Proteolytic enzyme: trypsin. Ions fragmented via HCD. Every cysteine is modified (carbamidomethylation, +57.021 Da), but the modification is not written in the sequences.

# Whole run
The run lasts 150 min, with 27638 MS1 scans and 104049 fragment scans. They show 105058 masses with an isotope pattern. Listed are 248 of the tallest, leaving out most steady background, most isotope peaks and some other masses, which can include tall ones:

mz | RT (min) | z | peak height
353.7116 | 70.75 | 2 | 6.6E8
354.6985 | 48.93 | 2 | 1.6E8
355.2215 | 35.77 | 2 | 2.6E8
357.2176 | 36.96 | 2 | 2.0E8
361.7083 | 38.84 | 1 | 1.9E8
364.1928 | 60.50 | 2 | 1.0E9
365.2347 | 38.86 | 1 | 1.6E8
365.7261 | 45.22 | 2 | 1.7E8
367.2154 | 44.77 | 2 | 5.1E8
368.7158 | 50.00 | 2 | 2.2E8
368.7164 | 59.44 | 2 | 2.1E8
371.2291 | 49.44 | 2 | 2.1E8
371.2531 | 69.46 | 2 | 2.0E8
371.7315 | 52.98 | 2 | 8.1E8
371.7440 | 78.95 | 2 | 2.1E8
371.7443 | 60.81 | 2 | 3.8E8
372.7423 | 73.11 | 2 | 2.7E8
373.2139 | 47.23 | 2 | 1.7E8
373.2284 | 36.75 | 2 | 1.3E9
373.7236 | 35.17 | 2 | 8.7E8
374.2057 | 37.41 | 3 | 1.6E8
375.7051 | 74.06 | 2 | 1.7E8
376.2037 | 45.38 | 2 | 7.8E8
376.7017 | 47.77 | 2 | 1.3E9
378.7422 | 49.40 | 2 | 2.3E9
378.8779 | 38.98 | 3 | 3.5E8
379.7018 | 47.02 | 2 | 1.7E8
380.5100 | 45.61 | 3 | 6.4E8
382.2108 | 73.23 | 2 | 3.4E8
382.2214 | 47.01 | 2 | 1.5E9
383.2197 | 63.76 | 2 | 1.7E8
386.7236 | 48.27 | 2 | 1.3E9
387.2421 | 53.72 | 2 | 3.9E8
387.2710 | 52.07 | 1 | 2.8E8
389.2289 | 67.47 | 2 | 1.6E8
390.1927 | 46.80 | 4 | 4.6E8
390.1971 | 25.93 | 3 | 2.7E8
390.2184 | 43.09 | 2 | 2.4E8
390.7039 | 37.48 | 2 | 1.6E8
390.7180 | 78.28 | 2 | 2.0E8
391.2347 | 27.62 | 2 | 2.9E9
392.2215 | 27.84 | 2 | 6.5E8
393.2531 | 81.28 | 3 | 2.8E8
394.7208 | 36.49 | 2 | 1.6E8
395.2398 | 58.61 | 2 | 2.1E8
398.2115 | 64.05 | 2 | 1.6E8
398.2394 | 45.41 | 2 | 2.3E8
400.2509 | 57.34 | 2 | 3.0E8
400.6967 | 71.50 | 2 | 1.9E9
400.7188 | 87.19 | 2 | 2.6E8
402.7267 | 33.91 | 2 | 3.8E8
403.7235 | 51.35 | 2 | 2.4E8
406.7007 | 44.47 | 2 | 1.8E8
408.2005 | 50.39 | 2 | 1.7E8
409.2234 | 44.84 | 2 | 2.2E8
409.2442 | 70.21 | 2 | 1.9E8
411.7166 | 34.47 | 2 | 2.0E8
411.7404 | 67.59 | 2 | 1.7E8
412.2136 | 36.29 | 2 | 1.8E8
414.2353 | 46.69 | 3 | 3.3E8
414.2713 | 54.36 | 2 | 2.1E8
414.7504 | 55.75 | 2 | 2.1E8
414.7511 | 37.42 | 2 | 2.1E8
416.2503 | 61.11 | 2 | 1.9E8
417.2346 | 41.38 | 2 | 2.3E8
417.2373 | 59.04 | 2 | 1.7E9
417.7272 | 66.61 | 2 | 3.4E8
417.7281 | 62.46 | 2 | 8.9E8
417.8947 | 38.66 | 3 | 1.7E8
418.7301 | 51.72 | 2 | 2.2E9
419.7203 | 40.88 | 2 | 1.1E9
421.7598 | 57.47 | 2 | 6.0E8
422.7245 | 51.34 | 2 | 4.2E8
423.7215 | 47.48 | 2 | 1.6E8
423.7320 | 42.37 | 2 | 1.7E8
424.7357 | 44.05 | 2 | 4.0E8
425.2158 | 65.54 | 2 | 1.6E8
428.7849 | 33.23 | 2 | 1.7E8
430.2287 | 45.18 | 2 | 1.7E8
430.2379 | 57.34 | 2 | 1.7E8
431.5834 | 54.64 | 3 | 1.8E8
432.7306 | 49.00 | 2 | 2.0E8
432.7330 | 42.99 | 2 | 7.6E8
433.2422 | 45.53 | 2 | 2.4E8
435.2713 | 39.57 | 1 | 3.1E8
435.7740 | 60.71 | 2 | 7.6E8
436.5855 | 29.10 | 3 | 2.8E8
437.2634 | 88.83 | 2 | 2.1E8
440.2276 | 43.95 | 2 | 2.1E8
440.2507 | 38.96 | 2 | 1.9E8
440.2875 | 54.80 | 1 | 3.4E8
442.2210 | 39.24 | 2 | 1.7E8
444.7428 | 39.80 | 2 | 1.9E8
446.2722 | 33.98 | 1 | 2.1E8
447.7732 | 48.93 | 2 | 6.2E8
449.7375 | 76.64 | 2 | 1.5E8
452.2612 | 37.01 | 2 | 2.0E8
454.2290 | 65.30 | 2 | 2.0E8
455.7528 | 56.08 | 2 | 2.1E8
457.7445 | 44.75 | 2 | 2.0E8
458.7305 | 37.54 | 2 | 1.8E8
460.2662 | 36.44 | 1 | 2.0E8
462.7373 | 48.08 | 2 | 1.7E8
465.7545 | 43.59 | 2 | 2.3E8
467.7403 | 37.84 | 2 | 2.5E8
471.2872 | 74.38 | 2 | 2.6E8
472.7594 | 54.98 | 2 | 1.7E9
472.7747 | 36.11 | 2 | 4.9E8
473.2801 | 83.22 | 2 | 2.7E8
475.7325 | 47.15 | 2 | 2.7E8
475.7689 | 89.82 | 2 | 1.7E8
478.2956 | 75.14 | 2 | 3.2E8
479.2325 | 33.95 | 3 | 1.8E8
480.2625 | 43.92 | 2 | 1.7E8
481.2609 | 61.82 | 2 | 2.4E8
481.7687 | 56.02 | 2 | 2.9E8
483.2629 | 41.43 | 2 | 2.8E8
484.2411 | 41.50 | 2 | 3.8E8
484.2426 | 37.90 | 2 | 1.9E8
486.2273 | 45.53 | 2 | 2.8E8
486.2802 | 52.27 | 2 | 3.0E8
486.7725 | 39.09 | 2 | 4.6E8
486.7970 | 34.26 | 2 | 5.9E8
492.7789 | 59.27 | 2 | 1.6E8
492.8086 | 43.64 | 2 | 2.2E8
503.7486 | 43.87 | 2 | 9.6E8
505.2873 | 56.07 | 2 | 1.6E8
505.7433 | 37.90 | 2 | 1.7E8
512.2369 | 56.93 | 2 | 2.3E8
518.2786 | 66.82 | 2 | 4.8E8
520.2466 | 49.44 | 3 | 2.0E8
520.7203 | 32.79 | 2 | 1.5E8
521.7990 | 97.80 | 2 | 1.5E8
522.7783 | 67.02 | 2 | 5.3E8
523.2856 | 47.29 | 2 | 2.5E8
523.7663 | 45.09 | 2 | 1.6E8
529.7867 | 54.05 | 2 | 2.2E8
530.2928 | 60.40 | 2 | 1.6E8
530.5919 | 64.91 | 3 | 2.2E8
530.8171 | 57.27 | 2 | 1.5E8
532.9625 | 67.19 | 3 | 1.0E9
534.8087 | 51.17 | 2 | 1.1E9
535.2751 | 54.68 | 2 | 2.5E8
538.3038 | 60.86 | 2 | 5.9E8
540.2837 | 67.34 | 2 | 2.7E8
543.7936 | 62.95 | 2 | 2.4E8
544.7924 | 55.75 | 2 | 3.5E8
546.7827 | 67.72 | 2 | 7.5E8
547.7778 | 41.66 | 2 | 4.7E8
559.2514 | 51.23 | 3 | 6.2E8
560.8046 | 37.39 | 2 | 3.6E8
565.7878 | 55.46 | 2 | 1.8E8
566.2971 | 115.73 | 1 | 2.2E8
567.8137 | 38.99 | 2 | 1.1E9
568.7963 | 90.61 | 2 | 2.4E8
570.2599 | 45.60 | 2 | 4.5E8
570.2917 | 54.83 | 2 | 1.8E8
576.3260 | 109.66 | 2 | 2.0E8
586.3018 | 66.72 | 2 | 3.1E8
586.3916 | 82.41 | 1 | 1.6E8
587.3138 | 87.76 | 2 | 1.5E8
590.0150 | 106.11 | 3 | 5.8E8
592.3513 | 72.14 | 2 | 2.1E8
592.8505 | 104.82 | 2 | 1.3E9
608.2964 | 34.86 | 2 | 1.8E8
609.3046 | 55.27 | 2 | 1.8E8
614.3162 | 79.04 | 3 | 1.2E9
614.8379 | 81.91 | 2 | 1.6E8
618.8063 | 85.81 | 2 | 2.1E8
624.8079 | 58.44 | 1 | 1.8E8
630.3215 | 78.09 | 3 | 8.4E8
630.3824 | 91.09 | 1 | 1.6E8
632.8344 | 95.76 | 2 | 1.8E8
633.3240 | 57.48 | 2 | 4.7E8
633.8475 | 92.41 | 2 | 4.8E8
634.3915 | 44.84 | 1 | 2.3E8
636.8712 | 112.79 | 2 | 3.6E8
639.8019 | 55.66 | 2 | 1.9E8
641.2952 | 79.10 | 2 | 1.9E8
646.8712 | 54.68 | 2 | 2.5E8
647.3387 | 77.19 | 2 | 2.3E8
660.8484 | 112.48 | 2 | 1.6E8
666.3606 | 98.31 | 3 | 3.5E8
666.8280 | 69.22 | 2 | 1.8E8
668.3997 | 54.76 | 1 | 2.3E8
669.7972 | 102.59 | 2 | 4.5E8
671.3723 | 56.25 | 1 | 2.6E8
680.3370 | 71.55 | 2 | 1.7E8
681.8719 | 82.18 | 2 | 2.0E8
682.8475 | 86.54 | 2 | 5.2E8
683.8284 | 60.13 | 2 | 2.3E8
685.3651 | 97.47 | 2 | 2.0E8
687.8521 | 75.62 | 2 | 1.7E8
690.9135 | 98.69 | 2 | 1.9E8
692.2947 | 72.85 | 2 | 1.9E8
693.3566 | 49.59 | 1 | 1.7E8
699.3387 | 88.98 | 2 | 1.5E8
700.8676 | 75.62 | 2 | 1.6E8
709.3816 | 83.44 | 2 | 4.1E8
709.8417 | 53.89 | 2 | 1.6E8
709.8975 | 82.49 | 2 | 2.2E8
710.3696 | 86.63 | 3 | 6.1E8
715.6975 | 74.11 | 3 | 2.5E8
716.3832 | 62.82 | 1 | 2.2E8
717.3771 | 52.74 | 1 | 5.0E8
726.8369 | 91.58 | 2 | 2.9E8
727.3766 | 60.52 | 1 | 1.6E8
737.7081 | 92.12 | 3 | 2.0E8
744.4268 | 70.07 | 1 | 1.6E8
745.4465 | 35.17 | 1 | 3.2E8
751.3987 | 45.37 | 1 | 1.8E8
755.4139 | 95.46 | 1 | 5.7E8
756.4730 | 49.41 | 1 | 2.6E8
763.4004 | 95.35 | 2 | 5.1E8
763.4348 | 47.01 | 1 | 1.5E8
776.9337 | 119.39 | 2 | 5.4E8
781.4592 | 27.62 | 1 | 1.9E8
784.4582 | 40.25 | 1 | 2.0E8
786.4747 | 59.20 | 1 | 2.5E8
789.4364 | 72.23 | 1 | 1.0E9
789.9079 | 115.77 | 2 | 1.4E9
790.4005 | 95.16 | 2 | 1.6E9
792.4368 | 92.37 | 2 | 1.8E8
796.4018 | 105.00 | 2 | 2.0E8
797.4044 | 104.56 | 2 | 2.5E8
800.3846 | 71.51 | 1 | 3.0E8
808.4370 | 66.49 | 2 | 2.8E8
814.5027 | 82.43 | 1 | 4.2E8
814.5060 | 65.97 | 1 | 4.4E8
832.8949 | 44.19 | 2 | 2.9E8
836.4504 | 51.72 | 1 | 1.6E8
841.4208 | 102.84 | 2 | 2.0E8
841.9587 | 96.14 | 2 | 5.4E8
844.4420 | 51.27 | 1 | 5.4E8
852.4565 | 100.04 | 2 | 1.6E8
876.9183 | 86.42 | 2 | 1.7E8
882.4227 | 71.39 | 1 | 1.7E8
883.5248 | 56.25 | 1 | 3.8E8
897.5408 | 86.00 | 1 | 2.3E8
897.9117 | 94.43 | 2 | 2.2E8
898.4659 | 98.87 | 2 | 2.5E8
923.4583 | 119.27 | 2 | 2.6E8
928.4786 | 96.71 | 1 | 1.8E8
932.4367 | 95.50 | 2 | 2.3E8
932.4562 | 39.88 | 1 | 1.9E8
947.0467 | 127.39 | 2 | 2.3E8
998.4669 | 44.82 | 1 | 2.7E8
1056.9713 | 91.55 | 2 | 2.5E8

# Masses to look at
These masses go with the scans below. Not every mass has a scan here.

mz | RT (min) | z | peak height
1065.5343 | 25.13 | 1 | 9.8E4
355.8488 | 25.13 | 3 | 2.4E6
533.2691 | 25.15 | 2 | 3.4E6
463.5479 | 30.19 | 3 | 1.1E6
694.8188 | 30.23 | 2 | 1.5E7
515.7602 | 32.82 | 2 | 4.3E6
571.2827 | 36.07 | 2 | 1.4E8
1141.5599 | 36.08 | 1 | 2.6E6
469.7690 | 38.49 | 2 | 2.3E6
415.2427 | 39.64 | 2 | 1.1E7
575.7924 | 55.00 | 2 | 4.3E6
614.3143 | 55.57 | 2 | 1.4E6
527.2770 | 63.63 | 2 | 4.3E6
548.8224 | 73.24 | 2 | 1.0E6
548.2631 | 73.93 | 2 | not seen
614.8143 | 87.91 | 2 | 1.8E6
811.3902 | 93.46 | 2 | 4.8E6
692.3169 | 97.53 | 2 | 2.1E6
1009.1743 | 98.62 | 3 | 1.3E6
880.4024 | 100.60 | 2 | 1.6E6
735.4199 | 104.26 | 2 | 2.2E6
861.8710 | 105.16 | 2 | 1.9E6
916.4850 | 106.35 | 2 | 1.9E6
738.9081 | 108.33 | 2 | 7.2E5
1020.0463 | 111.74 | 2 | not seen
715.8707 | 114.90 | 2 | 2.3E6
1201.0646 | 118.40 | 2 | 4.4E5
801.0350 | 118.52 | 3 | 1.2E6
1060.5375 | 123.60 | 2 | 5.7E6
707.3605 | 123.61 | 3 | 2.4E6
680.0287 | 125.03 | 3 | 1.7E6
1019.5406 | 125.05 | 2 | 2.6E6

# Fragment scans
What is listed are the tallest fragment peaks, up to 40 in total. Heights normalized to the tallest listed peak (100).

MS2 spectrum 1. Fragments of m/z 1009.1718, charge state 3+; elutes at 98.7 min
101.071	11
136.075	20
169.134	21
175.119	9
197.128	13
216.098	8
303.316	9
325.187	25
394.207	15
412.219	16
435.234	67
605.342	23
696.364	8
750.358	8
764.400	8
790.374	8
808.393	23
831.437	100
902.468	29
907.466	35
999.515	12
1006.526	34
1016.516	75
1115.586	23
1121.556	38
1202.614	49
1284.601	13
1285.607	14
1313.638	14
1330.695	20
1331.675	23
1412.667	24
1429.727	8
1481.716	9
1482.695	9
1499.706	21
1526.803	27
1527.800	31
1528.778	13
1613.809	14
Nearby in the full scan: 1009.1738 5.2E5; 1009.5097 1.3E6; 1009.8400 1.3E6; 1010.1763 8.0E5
Best match: VAHDGTLNVVDYQSPVQSVNAPEGLPYR
Estimated confidence: near certain, 99%
Fragment matches: 101.071 imm(Q); 136.075 imm(Y); 169.134 int. PV-CO; 175.119 y1; 197.128 int. PV; 216.098 int. QS; 325.187 int. PVQ; 412.219 int. QSPV; 435.234 y3; 605.342 y5; 750.358 b14++; 790.374 b8-H2O; 808.393 b8; 831.437 y7; 902.468 y8; 907.466 b9; 1006.526 b10; 1016.516 y9; 1115.586 y10; 1121.556 b11; 1202.614 y11; 1284.601 b12; 1285.607 b12 13C; 1313.638 y12-NH3; 1330.695 y12; 1412.667 b13; 1429.727 y13; 1481.716 b14-H2O; 1482.695 b14-NH3; 1499.706 b14; 1526.803 y14; 1527.800 y14 13C; 1613.809 y15

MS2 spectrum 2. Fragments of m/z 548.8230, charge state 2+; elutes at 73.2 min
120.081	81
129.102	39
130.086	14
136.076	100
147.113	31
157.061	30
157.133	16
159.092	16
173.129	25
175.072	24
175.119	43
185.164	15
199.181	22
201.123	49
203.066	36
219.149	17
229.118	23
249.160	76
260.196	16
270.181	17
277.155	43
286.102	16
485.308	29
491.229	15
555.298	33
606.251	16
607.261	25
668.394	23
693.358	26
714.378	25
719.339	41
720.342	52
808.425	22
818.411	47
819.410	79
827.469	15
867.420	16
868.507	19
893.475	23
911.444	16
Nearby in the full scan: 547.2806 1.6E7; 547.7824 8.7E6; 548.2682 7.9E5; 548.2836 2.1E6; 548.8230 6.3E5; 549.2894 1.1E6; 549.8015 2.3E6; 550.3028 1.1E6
Best match: GVLLNDPQLK
Estimated confidence: very likely, 85%
Could also be: anything else (long shot, 15%)
Fragment matches: 129.102 a2; 130.086 y1-NH3; 147.113 y1; 260.196 y2; 270.181 b3; 485.308 y4; 714.378 y6; 827.469 y7

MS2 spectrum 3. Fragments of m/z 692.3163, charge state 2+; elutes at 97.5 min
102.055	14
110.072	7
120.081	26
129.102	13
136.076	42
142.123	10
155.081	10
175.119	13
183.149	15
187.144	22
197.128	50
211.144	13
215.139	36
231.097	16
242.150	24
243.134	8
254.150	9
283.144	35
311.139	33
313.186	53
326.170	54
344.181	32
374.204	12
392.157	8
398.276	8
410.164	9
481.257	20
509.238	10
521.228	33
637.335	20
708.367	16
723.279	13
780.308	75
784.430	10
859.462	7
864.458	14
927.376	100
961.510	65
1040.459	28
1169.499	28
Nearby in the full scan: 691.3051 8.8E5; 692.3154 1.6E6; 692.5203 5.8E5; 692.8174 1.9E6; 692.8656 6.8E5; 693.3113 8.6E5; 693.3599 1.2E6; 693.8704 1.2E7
Best match: LTEIFGSDWCR
Estimated confidence: very likely, 90%
Fragment matches: 102.055 imm(E); 120.081 imm(F); 175.119 y1; 187.144 a2; 197.128 b2-H2O; 215.139 b2; 231.097 int. TE; 243.134 int. EI; 326.170 b3-H2O; 344.181 b3; 521.228 y3; 780.308 y6; 927.376 y7; 1040.459 y8; 1169.499 y9

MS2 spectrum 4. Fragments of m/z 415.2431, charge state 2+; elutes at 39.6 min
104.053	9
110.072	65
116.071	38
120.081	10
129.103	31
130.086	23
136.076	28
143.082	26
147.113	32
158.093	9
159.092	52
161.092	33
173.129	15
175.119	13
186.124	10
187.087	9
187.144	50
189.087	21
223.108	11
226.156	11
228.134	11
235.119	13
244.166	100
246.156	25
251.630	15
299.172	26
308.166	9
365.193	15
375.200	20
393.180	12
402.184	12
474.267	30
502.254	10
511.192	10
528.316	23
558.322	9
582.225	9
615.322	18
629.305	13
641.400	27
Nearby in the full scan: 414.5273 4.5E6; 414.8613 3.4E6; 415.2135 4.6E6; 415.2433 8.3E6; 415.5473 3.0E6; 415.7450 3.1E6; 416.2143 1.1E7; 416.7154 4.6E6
Best match: STLNAVPK
Estimated confidence: likely, 75%
Could also be: anything else (long shot, 25%)
Fragment matches: 129.103 y1-H2O; 130.086 y1-NH3; 147.113 y1; 161.092 a2; 189.087 b2; 226.156 y2-H2O; 244.166 y2; 299.172 int. LNA; 528.316 y5; 641.400 y6

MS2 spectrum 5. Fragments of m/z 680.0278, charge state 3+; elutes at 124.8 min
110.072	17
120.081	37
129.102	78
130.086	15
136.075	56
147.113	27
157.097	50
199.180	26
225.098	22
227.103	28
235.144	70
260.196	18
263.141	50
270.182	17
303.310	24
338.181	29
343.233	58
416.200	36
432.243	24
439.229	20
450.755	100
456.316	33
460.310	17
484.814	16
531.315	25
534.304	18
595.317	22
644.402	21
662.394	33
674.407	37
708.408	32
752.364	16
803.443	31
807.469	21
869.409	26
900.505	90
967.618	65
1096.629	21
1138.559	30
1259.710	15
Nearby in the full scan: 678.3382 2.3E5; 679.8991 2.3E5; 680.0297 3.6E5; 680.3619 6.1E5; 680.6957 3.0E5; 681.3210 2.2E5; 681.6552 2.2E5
Best match: [Carbamyl]-LITSHLVDTDPEVDSIIK
Estimated confidence: very likely, 90%
Fragment matches: 110.072 imm(H); 129.102 a1; 130.086 y1-NH3; 147.113 y1; 157.097 b1; 225.098 int. SH; 227.103 int. PE; 260.196 y2; 270.182 b2; 338.181 int. SHL; 343.233 a3; 439.229 int. ITSH; 450.755 y8++; 460.310 y4; 595.317 b5; 674.407 y6; 708.408 b6; 803.443 y7; 807.469 b7; 900.505 y8; 1138.559 b10

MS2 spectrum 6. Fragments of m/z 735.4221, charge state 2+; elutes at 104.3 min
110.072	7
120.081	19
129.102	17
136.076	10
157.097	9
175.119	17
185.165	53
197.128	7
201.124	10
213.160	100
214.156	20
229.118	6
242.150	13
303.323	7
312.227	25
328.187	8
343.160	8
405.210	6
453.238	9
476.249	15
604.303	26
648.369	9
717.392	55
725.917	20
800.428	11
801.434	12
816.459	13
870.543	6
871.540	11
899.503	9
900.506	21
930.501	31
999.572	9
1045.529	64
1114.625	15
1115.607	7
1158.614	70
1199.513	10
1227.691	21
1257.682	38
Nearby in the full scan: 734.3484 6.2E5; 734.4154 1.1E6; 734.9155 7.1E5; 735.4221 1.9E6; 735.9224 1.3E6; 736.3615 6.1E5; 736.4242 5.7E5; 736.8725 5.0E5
Best match: VLVLDNVIQATER
Estimated confidence: near certain, 99%
Fragment matches: 175.119 y1; 185.165 a2; 201.124 int. LD-CO; 213.160 b2; 214.156 int. IQ-CO; 229.118 int. LD; 242.150 int. IQ; 312.227 b3; 328.187 int. VLD; 343.160 int. LDN; 405.210 y3; 476.249 y4; 604.303 y5; 717.392 y6; 816.459 y7; 930.501 y8; 1045.529 y9; 1158.614 y10; 1257.682 y11

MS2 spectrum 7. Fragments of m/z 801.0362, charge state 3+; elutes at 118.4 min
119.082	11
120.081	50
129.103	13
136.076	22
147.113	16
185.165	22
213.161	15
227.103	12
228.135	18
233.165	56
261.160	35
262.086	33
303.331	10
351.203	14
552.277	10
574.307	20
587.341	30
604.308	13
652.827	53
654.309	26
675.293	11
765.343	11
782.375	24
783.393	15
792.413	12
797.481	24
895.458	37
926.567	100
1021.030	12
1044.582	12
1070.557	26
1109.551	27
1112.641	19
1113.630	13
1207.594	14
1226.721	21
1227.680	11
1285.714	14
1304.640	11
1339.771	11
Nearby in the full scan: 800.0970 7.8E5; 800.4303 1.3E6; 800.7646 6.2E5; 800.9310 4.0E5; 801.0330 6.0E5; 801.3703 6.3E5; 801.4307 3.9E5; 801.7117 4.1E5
Best match: INEEDYAENTLDVLQSTDGFK
Estimated confidence: very likely, 90%
Fragment matches: 120.081 imm(F); 129.103 y1-H2O; 136.076 imm(Y); 147.113 y1; 228.135 b2; 351.203 y3; 654.309 y6; 765.343 y7-NH3; 782.375 y7; 895.458 y8; 1109.551 y10

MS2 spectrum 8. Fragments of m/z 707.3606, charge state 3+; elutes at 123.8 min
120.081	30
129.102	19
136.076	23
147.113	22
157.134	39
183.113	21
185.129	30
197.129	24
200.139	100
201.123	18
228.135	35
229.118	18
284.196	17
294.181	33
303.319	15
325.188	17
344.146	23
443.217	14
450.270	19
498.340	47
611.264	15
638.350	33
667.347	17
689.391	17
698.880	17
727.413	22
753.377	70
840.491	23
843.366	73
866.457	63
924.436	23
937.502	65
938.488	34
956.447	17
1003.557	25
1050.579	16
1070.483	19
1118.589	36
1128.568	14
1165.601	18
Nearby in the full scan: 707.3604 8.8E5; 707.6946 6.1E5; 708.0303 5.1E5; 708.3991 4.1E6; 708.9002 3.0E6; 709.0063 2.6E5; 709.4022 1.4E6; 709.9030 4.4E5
Best match: NLPWGSSNVDIAIDSTGVFK
Estimated confidence: near certain, 99%
Fragment matches: 120.081 imm(F); 129.102 y1-H2O; 147.113 y1; 157.134 int. IA-CO; 185.129 int. IA; 197.129 y3++; 200.139 a2; 201.123 int. DI-CO; 228.135 b2; 229.118 int. DI; 294.181 y2; 325.188 b3; 450.270 y4; 638.350 y6; 753.377 y7; 866.457 y8; 937.502 y9; 1050.579 y10; 1070.483 b10; 1165.601 y11

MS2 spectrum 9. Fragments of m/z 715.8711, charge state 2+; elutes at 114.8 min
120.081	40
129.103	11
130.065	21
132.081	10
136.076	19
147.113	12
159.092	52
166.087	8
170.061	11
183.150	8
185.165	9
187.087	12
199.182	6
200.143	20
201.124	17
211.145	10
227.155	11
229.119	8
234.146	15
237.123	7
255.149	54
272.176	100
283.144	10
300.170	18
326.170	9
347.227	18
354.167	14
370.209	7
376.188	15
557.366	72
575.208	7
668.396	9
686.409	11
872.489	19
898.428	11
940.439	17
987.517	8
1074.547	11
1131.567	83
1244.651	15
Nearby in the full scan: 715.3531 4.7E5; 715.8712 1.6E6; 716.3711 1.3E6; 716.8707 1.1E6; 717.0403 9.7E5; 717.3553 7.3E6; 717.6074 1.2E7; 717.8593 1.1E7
Best match: WLGSDWEPILSK
Estimated confidence: near certain, 99%
Fragment matches: 129.103 y1-H2O; 147.113 y1; 159.092 imm(W); 183.150 int. PI-CO; 201.124 int. LS; 211.145 int. PI; 234.146 y2; 272.176 a2; 300.170 b2; 347.227 y3; 557.366 y5; 668.396 y6-H2O; 686.409 y6; 872.489 y7; 987.517 y8; 1074.547 y9; 1131.567 y10; 1244.651 y11

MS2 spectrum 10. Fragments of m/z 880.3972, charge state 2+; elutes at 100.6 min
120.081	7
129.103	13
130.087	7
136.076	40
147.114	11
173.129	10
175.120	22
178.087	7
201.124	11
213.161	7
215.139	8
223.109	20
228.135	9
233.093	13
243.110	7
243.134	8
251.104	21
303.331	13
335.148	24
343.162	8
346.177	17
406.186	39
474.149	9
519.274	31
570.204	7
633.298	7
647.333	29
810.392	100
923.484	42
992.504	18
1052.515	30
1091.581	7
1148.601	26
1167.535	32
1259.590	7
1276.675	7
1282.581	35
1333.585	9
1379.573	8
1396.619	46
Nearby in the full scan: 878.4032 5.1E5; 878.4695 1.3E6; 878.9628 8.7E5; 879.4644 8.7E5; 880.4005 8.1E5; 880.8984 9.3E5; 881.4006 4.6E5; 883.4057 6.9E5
Best match: YSLNDDEIYQLACR
Estimated confidence: near certain, 99%
Fragment matches: 136.076 imm(Y); 173.129 int. SL-CO; 175.120 y1; 201.124 int. SL; 215.139 int. EI-CO; 223.109 a2; 228.135 int. LN; 233.093 b2-H2O; 243.134 int. EI; 251.104 b2; 335.148 y2; 343.162 int. LND; 346.177 b3-H2O; 406.186 y3; 474.149 int. NDDE; 519.274 y4; 647.333 y5; 810.392 y6; 923.484 y7; 1052.515 y8; 1167.535 y9; 1282.581 y10; 1379.573 y11-NH3; 1396.619 y11

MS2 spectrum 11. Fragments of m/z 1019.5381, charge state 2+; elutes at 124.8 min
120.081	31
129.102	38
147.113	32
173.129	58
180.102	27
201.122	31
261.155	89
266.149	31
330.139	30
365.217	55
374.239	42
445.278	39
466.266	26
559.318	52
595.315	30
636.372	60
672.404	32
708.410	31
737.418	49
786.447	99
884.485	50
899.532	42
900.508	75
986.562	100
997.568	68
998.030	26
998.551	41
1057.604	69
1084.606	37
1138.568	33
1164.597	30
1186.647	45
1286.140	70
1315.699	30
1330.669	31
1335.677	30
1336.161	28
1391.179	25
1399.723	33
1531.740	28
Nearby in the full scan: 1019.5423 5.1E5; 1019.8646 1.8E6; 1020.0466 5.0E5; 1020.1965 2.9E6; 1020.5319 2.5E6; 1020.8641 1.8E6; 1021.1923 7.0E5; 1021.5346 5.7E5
Best match: [Carbamyl]-LITSHLVDTDPEVDSIIK
Estimated confidence: long shot, 30%
Could also be: anything else (likely, 70%)
Fragment matches: 129.102 a1; 147.113 y1; 595.315 b5; 708.410 b6; 900.508 y8; 1138.568 b10; 1330.669 y12

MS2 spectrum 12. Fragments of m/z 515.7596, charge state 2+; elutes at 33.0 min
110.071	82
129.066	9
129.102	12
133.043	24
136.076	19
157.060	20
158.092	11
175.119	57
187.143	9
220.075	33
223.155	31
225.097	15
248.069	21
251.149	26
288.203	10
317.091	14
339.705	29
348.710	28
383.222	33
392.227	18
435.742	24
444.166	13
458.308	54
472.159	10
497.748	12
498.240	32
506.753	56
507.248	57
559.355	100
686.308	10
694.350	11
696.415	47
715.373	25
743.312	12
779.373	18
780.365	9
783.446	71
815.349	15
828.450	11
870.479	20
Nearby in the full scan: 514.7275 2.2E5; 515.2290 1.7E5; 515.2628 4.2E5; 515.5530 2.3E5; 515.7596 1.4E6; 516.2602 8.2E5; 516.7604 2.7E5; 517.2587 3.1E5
Best match: CSSHTGLIR
Estimated confidence: near certain, 99%
Fragment matches: 110.071 imm(H); 133.043 a1; 158.092 y1-NH3; 175.119 y1; 220.075 a2; 225.097 int. SH; 248.069 b2; 288.203 y2; 317.091 b3-H2O; 339.705 y6-H2O++; 348.710 y6++; 383.222 y7-H2O++; 392.227 y7++; 435.742 y8++; 444.166 a4; 458.308 y4; 472.159 b4; 506.753 p-H2O++; 507.248 p-NH3++; 559.355 y5; 696.415 y6; 743.312 b7; 783.446 y7; 870.479 y8

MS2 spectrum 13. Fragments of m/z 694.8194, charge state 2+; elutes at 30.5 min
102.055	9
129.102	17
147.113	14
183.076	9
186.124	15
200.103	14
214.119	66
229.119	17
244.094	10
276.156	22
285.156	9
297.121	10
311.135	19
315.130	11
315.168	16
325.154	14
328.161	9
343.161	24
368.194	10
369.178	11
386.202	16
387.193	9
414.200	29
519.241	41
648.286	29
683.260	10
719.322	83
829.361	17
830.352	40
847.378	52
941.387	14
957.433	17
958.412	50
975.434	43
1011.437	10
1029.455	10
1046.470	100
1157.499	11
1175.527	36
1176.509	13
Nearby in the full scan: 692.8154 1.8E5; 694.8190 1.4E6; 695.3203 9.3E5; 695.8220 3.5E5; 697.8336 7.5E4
Best match: GGVEAQQAENEEK
Estimated confidence: near certain, 99%
Fragment matches: 102.055 imm(E); 129.102 y1-H2O; 147.113 y1; 186.124 a3; 200.103 int. AQ; 214.119 b3; 229.119 int. VE; 244.094 int. EN; 276.156 y2; 297.121 int. AEN-H2O; 315.130 int. AEN; 315.168 a4; 325.154 b4-H2O; 328.161 int. AQQ; 343.161 b4; 386.202 a5; 387.193 y3-H2O; 414.200 b5; 519.241 y4; 648.286 y5; 719.322 y6; 829.361 y7-H2O; 830.352 y7-NH3; 847.378 y7; 957.433 y8-H2O; 958.412 y8-NH3; 975.434 y8; 1029.455 y9-NH3; 1046.470 y9; 1157.499 y10-H2O; 1175.527 y10

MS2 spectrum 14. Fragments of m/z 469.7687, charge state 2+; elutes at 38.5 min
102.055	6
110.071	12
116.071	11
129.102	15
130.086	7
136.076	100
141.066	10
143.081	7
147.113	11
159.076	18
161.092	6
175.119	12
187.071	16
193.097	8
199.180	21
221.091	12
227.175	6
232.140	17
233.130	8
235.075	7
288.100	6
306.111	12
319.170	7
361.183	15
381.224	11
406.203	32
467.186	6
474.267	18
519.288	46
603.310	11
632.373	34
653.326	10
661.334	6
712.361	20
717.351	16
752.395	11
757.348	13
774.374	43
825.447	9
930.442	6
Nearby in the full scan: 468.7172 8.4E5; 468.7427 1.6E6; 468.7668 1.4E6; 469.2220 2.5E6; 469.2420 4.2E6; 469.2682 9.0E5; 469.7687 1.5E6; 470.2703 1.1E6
Best match: LLEEAHVK
Estimated confidence: very likely, 90%
Fragment matches: 102.055 imm(E); 110.071 imm(H); 129.102 y1-H2O; 130.086 y1-NH3; 147.113 y1; 199.180 a2; 227.175 b2; 712.361 y6; 825.447 y7
Probably mixed in: YGNELEGR, 2+, precursor 469.22. Ions: 175.119 y1; 221.091 b2; 232.140 y2; 361.183 y3; 474.267 y4; 603.310 y5; 717.351 y6; 774.374 y7

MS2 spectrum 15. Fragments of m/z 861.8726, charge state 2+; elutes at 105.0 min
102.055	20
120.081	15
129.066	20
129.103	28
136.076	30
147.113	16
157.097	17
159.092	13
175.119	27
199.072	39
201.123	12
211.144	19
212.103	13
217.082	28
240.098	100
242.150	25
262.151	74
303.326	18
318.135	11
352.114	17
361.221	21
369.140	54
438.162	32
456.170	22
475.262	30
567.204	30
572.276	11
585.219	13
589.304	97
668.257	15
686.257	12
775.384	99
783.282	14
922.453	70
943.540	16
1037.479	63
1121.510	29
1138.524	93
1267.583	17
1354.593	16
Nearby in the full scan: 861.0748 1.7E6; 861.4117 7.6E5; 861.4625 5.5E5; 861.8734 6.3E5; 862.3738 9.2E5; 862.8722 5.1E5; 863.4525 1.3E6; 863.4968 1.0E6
Best match: [Gln->pyro-Glu]-QQESETDFWNNVSR
Estimated confidence: near certain, 99%
Fragment matches: 102.055 imm(E); 120.081 imm(F); 159.092 imm(W); 175.119 y1; 199.072 int. ES-H2O; 212.103 a2; 217.082 int. ES; 240.098 b2; 262.151 y2; 352.114 b3-NH3; 361.221 y3; 369.140 b3; 438.162 b4-H2O; 456.170 b4; 475.262 y4; 567.204 b5-H2O; 572.276 y5-NH3; 585.219 b5; 589.304 y5; 668.257 b6-H2O; 686.257 b6; 775.384 y6; 783.282 b7-H2O; 922.453 y7; 1037.479 y8; 1121.510 y9-NH3; 1138.524 y9; 1354.593 y11

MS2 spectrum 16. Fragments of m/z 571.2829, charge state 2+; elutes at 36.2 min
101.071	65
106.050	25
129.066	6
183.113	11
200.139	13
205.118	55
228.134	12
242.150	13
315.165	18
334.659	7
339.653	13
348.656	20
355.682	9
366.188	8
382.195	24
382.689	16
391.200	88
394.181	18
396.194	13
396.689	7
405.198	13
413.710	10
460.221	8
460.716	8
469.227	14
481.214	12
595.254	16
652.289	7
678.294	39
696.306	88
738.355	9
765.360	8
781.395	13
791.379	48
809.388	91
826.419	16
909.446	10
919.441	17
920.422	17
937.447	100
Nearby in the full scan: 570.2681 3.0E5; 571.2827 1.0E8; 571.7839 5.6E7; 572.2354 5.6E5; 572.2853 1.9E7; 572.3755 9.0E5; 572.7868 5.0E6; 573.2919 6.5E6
Best match: AGAGHSNTLQVS
Estimated confidence: near certain, 99%
Fragment matches: 101.071 a2; 106.050 y1; 129.066 b2; 200.139 int. QV-CO; 205.118 y2; 228.134 int. QV; 242.150 int. LQ; 315.165 y3-H2O; 339.653 b8-H2O++; 348.656 b8++; 366.188 a5; 394.181 b5; 396.194 b9-H2O++; 396.689 b9-NH3++; 405.198 b9++; 460.221 b10-H2O++; 460.716 b10-NH3++; 469.227 b10++; 481.214 b6; 595.254 b7; 678.294 b8-H2O; 696.306 b8; 781.395 a9; 791.379 b9-H2O; 809.388 b9; 909.446 a10; 919.441 b10-H2O; 920.422 b10-NH3; 937.447 b10

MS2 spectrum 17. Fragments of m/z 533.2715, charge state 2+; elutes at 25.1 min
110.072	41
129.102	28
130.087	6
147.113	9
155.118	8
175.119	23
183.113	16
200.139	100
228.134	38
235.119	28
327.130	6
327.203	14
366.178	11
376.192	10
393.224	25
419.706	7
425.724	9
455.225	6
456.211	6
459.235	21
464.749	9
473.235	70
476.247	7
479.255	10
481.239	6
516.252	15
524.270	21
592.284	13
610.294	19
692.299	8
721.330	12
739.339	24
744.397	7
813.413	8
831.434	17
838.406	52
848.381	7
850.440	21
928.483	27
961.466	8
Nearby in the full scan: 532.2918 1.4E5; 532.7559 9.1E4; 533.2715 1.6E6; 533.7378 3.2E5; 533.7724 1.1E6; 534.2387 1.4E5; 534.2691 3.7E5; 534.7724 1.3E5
Best match: NLVEHPNDK
Estimated confidence: near certain, 99%
Fragment matches: 110.072 imm(H); 129.102 y1-H2O; 130.087 y1-NH3; 147.113 y1; 200.139 a2; 228.134 b2; 235.119 int. HP; 327.130 int. PND; 327.203 b3; 366.178 int. VEH; 419.706 y7++; 455.225 y4-H2O; 456.211 y4-NH3; 473.235 y4; 476.247 y8++; 524.270 p-H2O++; 592.284 y5-H2O; 610.294 y5; 721.330 y6-H2O; 739.339 y6; 838.406 y7

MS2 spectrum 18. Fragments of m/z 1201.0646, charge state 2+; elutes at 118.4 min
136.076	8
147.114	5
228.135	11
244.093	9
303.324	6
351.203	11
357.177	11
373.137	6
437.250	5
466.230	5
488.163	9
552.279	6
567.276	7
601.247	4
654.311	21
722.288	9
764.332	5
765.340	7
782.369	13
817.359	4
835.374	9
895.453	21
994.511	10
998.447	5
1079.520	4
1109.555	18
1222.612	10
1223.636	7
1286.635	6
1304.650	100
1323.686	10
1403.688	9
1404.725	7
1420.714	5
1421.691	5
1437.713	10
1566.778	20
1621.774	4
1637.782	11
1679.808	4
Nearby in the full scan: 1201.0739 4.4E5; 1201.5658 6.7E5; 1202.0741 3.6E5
The same neutral mass as scan 7, at another charge and at about the same time. Recurring here: scan 7's b2, y1, y3, y6, y7, y8 and y10.
Best match: INEEDYAENTLDVLQSTDGFK
Estimated confidence: very likely, 90%
Fragment matches: 136.076 imm(Y); 147.114 y1; 228.135 b2; 244.093 int. NE; 351.203 y3; 357.177 b3; 373.137 int. NEE; 466.230 y4; 488.163 int. NEED; 567.276 y5; 601.247 b5; 654.311 y6; 765.340 y7-NH3; 782.369 y7; 895.453 y8; 994.511 y9; 1109.555 y10; 1222.612 y11; 1323.686 y12; 1420.714 y13-NH3; 1437.713 y13; 1566.778 y14; 1637.782 y15
Probably mixed in: YLDGSGELYVPPSGSVIDDYVR, 2+, precursor 1201.08. Ions: 437.250 y3; 552.279 y4; 998.447 b9; 1304.650 y12; 1621.774 b16

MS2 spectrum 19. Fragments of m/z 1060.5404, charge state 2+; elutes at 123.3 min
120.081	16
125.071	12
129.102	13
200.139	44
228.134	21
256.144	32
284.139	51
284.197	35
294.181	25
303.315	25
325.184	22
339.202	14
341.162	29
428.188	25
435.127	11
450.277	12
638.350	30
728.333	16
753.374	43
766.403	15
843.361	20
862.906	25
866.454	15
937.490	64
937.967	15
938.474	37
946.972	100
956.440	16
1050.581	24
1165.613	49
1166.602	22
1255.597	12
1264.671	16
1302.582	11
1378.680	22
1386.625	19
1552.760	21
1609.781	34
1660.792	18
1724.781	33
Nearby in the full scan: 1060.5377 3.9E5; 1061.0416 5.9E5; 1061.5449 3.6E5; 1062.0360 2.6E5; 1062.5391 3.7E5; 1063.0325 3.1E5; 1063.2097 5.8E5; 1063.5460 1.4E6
The same neutral mass as scan 8, at another charge. Recurring here: that scan's y2, y4, y6, y7, y8, y9, y10 and y11.
Best match: NLPWGSSNVDIAIDSTGVFK
Estimated confidence: near certain, 99%
Fragment matches: 120.081 imm(F); 129.102 y1-H2O; 200.139 a2; 228.134 b2; 256.144 int. PW-CO; 284.139 int. PW; 294.181 y2; 325.184 b3; 341.162 int. PWG; 450.277 y4; 638.350 y6; 753.374 y7; 866.454 y8; 937.490 y9; 937.967 y18-H2O++; 938.474 y18-NH3++; 946.972 y18++; 1050.581 y10; 1165.613 y11; 1264.671 y12; 1552.760 y15; 1609.781 y16

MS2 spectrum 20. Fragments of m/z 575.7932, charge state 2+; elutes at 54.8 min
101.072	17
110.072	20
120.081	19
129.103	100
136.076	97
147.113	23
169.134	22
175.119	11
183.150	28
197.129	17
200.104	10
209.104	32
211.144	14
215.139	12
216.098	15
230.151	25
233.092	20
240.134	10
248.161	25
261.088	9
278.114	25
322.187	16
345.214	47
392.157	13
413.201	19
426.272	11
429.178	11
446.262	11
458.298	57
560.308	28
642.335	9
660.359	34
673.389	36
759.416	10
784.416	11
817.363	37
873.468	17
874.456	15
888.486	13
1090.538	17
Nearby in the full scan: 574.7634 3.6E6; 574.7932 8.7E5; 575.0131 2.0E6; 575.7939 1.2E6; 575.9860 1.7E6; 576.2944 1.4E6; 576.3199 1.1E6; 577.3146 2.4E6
Best match: YNNVSDPLTK
Estimated confidence: near certain, 99%
Fragment matches: 129.103 y1-H2O; 136.076 imm(Y); 147.113 y1; 230.151 y2-H2O; 248.161 y2; 261.088 b2-NH3; 278.114 b2; 392.157 b3; 413.201 int. SDPL; 458.298 y4; 660.359 y6; 873.468 y8

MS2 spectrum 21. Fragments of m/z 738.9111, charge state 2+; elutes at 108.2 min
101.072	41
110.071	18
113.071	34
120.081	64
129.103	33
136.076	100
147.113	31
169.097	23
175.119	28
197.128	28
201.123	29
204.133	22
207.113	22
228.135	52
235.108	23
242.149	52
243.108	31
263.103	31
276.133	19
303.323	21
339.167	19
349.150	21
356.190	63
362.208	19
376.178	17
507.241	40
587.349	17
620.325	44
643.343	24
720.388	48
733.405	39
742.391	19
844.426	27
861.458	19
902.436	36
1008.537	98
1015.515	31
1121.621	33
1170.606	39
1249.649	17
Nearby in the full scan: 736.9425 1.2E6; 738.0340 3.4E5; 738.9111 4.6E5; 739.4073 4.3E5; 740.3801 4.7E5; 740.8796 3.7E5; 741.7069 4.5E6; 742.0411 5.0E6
Best match: INQLFQIISDTGK
Estimated confidence: near certain, 99%
Fragment matches: 101.072 imm(Q); 120.081 imm(F); 129.103 y1-H2O; 147.113 y1; 201.123 int. IS; 204.133 y2; 228.135 b2; 242.149 int. QL; 243.108 int. NQ; 276.133 int. FQ; 339.167 b3-NH3; 356.190 b3; 507.241 y5; 620.325 y6; 733.405 y7; 861.458 y8; 1008.537 y9; 1121.621 y10

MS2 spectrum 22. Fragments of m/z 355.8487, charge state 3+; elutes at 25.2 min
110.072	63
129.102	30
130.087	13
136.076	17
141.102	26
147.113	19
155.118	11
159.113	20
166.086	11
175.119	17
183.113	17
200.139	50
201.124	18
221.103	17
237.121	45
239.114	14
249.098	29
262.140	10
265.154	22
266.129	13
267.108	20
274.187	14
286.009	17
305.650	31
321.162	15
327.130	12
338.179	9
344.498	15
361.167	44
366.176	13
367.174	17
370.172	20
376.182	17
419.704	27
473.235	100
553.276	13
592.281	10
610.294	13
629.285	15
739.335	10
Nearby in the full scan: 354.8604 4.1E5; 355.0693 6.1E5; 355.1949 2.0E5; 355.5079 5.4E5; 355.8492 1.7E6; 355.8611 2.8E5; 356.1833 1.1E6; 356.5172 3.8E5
Same neutral mass as scan 17, in a different charge state and at about the same time. The peaks in common include that scan's y1, y4, y5, y6 and y7++.
Best match: NLVEHPNDK
Estimated confidence: near certain, 99%
Fragment matches: 110.072 imm(H); 129.102 y1-H2O; 130.087 y1-NH3; 147.113 y1; 200.139 a2; 237.121 y4++; 239.114 int. EH-CO; 249.098 int. EH-H2O; 262.140 y2; 267.108 int. EH; 305.650 y5++; 327.130 int. PND; 361.167 y6-H2O++; 366.176 int. VEH; 370.172 y6++; 376.182 y3; 419.704 y7++; 473.235 y4; 592.281 y5-H2O; 610.294 y5; 739.335 y6

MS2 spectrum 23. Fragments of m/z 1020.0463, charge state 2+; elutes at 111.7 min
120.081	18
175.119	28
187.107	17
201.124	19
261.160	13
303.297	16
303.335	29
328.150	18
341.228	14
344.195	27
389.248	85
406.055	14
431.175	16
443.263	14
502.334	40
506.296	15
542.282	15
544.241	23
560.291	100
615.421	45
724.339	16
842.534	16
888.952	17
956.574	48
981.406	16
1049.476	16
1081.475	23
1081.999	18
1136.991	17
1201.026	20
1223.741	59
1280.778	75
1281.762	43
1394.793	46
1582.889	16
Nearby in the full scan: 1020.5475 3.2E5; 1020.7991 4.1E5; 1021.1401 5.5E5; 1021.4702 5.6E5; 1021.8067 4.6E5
Best match: EVNNSTNGPGLNNILITLR
Estimated confidence: near certain, 99%
Fragment matches: 175.119 y1; 201.124 a2; 389.248 y3; 502.334 y4; 544.241 b5; 615.421 y5; 842.534 y7; 956.574 y8; 1223.741 y11; 1280.778 y12; 1394.793 y13; 1582.889 y15

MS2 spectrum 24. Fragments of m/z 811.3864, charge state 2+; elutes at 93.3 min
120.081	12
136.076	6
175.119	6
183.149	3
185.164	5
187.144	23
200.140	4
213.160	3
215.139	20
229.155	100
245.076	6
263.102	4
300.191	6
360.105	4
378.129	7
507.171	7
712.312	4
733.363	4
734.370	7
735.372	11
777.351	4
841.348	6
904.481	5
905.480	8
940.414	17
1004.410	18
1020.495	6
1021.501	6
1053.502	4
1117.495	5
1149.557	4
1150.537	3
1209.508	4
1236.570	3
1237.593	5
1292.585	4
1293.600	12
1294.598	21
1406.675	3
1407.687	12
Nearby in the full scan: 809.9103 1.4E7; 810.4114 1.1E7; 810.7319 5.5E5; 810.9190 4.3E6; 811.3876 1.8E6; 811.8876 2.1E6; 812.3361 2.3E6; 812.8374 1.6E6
Best match: unknown

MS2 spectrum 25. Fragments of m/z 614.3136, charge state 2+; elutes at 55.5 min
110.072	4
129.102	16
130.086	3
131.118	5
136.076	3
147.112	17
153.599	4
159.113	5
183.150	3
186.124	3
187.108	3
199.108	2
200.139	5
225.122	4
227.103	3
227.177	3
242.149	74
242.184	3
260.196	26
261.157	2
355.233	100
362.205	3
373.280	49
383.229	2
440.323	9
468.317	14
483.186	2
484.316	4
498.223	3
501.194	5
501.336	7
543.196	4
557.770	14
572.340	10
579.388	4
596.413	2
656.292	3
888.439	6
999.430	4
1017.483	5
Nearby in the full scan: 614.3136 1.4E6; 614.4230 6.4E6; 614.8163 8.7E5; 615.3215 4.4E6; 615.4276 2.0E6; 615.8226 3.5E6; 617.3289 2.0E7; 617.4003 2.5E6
Best match: LPESNDPLTNK
Estimated confidence: very likely, 90%
Fragment matches: 129.102 y1-H2O; 130.086 y1-NH3; 147.112 y1; 183.150 a2; 261.157 y2; 362.205 y3; 557.770 y10++; 572.340 y5; 656.292 b6; 888.439 y8; 1017.483 y9

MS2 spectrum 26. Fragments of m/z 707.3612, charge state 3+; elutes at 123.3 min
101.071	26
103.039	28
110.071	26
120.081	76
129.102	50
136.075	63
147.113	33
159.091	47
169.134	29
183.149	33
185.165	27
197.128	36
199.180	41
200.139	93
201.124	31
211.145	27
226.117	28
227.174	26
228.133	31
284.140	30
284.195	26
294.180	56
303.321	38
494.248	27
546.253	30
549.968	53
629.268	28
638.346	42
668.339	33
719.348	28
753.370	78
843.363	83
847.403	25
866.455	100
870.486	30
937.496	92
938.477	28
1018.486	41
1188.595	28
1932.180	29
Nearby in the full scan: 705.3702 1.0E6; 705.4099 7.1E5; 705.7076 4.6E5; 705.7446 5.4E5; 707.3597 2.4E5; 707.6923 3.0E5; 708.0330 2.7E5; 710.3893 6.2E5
Same precursor as scan 8. Recurring here: scan 8's b2, y1, y2, y3++, y6, y7, y8 and y9.
Best match: NLPWGSSNVDIAIDSTGVFK
Estimated confidence: very likely, 90%
Fragment matches: 120.081 imm(F); 129.102 y1-H2O; 147.113 y1; 159.091 imm(W); 183.149 int. LP-CO; 197.128 y3++; 200.139 a2; 211.145 int. LP; 228.133 b2; 284.140 int. PW; 294.180 y2; 629.268 int. PWGSSN; 638.346 y6; 753.370 y7; 866.455 y8; 937.496 y9

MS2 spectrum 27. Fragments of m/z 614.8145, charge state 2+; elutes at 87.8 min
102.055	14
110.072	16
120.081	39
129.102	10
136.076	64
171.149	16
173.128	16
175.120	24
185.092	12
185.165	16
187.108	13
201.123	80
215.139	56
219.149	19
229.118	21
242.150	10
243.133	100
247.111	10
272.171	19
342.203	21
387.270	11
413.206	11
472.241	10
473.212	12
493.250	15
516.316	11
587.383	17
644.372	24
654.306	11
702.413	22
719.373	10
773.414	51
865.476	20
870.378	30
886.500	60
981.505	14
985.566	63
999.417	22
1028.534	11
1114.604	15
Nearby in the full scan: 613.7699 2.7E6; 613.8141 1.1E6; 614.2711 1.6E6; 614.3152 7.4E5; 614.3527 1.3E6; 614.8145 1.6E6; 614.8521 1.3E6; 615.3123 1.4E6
Best match: EAYYDSLIVR
Estimated confidence: near certain, 99%
Fragment matches: 102.055 a1; 136.076 imm(Y); 175.120 y1; 387.270 y3; 587.383 y5; 702.413 y6; 865.476 y7; 1028.534 y8

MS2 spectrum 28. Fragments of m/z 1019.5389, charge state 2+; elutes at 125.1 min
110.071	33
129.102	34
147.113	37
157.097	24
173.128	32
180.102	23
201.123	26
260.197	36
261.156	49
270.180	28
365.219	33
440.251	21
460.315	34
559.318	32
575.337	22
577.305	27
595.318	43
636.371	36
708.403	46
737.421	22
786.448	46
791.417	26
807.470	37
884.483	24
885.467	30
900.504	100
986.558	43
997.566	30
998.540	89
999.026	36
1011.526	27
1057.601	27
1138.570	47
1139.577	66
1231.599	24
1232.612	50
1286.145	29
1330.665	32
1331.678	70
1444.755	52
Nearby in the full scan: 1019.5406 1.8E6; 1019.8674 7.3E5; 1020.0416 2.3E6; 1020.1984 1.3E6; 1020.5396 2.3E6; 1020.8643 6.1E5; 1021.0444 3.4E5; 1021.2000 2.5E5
Same neutral mass as scan 5, at another charge and at about the same time. Recurring here: scan 5's b5, b6, b7, b10, y1, y2, y4 and y8.
Best match: [Carbamyl]-LITSHLVDTDPEVDSIIK
Estimated confidence: very likely, 90%
Fragment matches: 110.071 imm(H); 129.102 a1; 147.113 y1; 157.097 b1; 173.128 int. SI-CO; 201.123 int. SI; 260.197 y2; 270.180 b2; 440.251 b4-H2O; 460.315 y4; 575.337 y5; 577.305 b5-H2O; 595.318 b5; 708.403 b6; 807.470 b7; 900.504 y8; 1138.570 b10; 1139.577 b10 13C; 1231.599 y11; 1330.665 y12

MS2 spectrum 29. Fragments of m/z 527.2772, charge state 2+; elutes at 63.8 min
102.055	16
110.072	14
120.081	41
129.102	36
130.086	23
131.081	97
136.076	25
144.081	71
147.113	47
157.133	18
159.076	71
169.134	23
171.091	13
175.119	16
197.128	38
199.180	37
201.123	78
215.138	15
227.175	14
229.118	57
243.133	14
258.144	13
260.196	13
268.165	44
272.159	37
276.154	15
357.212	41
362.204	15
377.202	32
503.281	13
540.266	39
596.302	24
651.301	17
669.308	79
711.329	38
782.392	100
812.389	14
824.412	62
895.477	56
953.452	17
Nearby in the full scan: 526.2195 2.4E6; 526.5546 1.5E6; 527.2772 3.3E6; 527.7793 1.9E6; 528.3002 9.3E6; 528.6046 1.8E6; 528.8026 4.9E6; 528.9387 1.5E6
Best match: SALLEYTEK
Estimated confidence: near certain, 99%
Fragment matches: 102.055 imm(E); 129.102 y1-H2O; 130.086 y1-NH3; 131.081 a2; 136.076 imm(Y); 147.113 y1; 159.076 b2; 199.180 int. LL-CO; 215.138 int. LE-CO; 227.175 int. LL; 243.133 int. LE; 258.144 y2-H2O; 272.159 b3; 276.154 y2; 377.202 y3; 540.266 y4; 651.301 y5-H2O; 669.308 y5; 782.392 y6; 895.477 y7

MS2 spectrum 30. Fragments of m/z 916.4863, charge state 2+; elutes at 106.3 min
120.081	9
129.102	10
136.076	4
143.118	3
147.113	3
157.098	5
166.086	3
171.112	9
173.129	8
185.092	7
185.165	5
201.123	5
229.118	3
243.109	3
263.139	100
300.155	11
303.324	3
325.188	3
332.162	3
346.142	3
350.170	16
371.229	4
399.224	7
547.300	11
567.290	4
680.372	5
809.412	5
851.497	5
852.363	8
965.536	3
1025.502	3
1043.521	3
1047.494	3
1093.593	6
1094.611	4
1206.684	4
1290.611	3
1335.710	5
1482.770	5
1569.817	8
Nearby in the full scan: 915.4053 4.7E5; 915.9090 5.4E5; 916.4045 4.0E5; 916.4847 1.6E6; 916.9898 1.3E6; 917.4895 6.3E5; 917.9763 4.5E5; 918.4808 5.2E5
Best match: VAEVKPQVNQIEFSPF
Estimated confidence: near certain, 99%
Fragment matches: 120.081 imm(F); 143.118 a2; 157.098 int. SP-CO; 166.086 y1; 171.112 b2; 185.092 int. SP; 201.123 int. EV-CO; 229.118 int. EV; 243.109 int. NQ; 263.139 y2; 300.155 b3; 325.188 int. PQV; 332.162 y3-H2O; 350.170 y3; 371.229 a4; 399.224 b4; 547.300 b10++; 567.290 int. PQVNQ; 680.372 int. PQVNQI; 851.497 b8; 965.536 b9; 1093.593 b10; 1206.684 b11; 1335.710 b12; 1482.770 b13; 1569.817 b14

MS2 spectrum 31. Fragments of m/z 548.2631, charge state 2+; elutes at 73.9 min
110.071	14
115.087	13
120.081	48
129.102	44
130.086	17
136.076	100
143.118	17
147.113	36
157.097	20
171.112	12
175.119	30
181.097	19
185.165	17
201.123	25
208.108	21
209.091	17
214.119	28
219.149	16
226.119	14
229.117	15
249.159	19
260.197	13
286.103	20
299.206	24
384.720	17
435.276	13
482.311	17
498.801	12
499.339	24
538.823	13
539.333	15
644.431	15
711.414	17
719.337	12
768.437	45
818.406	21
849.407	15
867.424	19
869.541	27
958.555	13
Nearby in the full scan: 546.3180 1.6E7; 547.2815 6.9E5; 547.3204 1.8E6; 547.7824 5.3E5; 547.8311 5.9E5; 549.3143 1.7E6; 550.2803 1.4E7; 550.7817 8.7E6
Best match: SPEMIDTFR
Estimated confidence: long shot, 20%
Could also be: LPEDYCAVK isolated at M+1 (long shot, 10%); anything else (likely, 70%)
Another sequence also explains some of the peaks.
Fragment matches for the leading candidate: 120.081 imm(F); 157.097 a2; 175.119 y1

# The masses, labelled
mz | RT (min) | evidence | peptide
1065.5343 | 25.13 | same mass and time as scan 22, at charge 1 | NLVEHPNDK
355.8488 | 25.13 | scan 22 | NLVEHPNDK
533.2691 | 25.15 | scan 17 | NLVEHPNDK
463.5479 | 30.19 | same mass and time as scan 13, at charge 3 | GGVEAQQAENEEK
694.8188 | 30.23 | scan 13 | GGVEAQQAENEEK
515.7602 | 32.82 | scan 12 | CSSHTGLIR
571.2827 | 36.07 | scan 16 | AGAGHSNTLQVS
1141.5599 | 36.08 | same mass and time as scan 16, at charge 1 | AGAGHSNTLQVS
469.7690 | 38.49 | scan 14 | LLEEAHVK
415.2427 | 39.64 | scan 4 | STLNAVPK (uncertain)
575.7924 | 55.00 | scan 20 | YNNVSDPLTK
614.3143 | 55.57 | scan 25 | LPESNDPLTNK
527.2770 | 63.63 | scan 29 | SALLEYTEK
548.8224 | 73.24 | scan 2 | GVLLNDPQLK
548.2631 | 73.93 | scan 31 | SPEMIDTFR (only a guess)
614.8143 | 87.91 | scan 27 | EAYYDSLIVR
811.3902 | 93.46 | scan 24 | unlabelled
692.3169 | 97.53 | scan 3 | LTEIFGSDWCR
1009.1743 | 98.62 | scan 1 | VAHDGTLNVVDYQSPVQSVNAPEGLPYR
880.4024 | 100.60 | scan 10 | YSLNDDEIYQLACR
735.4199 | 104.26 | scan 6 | VLVLDNVIQATER
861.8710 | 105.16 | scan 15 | [Gln->pyro-Glu]-QQESETDFWNNVSR
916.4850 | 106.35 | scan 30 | VAEVKPQVNQIEFSPF
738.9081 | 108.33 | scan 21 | INQLFQIISDTGK
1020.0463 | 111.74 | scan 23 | EVNNSTNGPGLNNILITLR
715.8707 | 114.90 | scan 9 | WLGSDWEPILSK
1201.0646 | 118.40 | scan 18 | INEEDYAENTLDVLQSTDGFK
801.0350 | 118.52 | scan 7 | INEEDYAENTLDVLQSTDGFK
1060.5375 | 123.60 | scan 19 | NLPWGSSNVDIAIDSTGVFK
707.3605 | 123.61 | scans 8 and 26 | NLPWGSSNVDIAIDSTGVFK
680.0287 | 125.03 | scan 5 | [Carbamyl]-LITSHLVDTDPEVDSIIK
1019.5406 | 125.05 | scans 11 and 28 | [Carbamyl]-LITSHLVDTDPEVDSIIK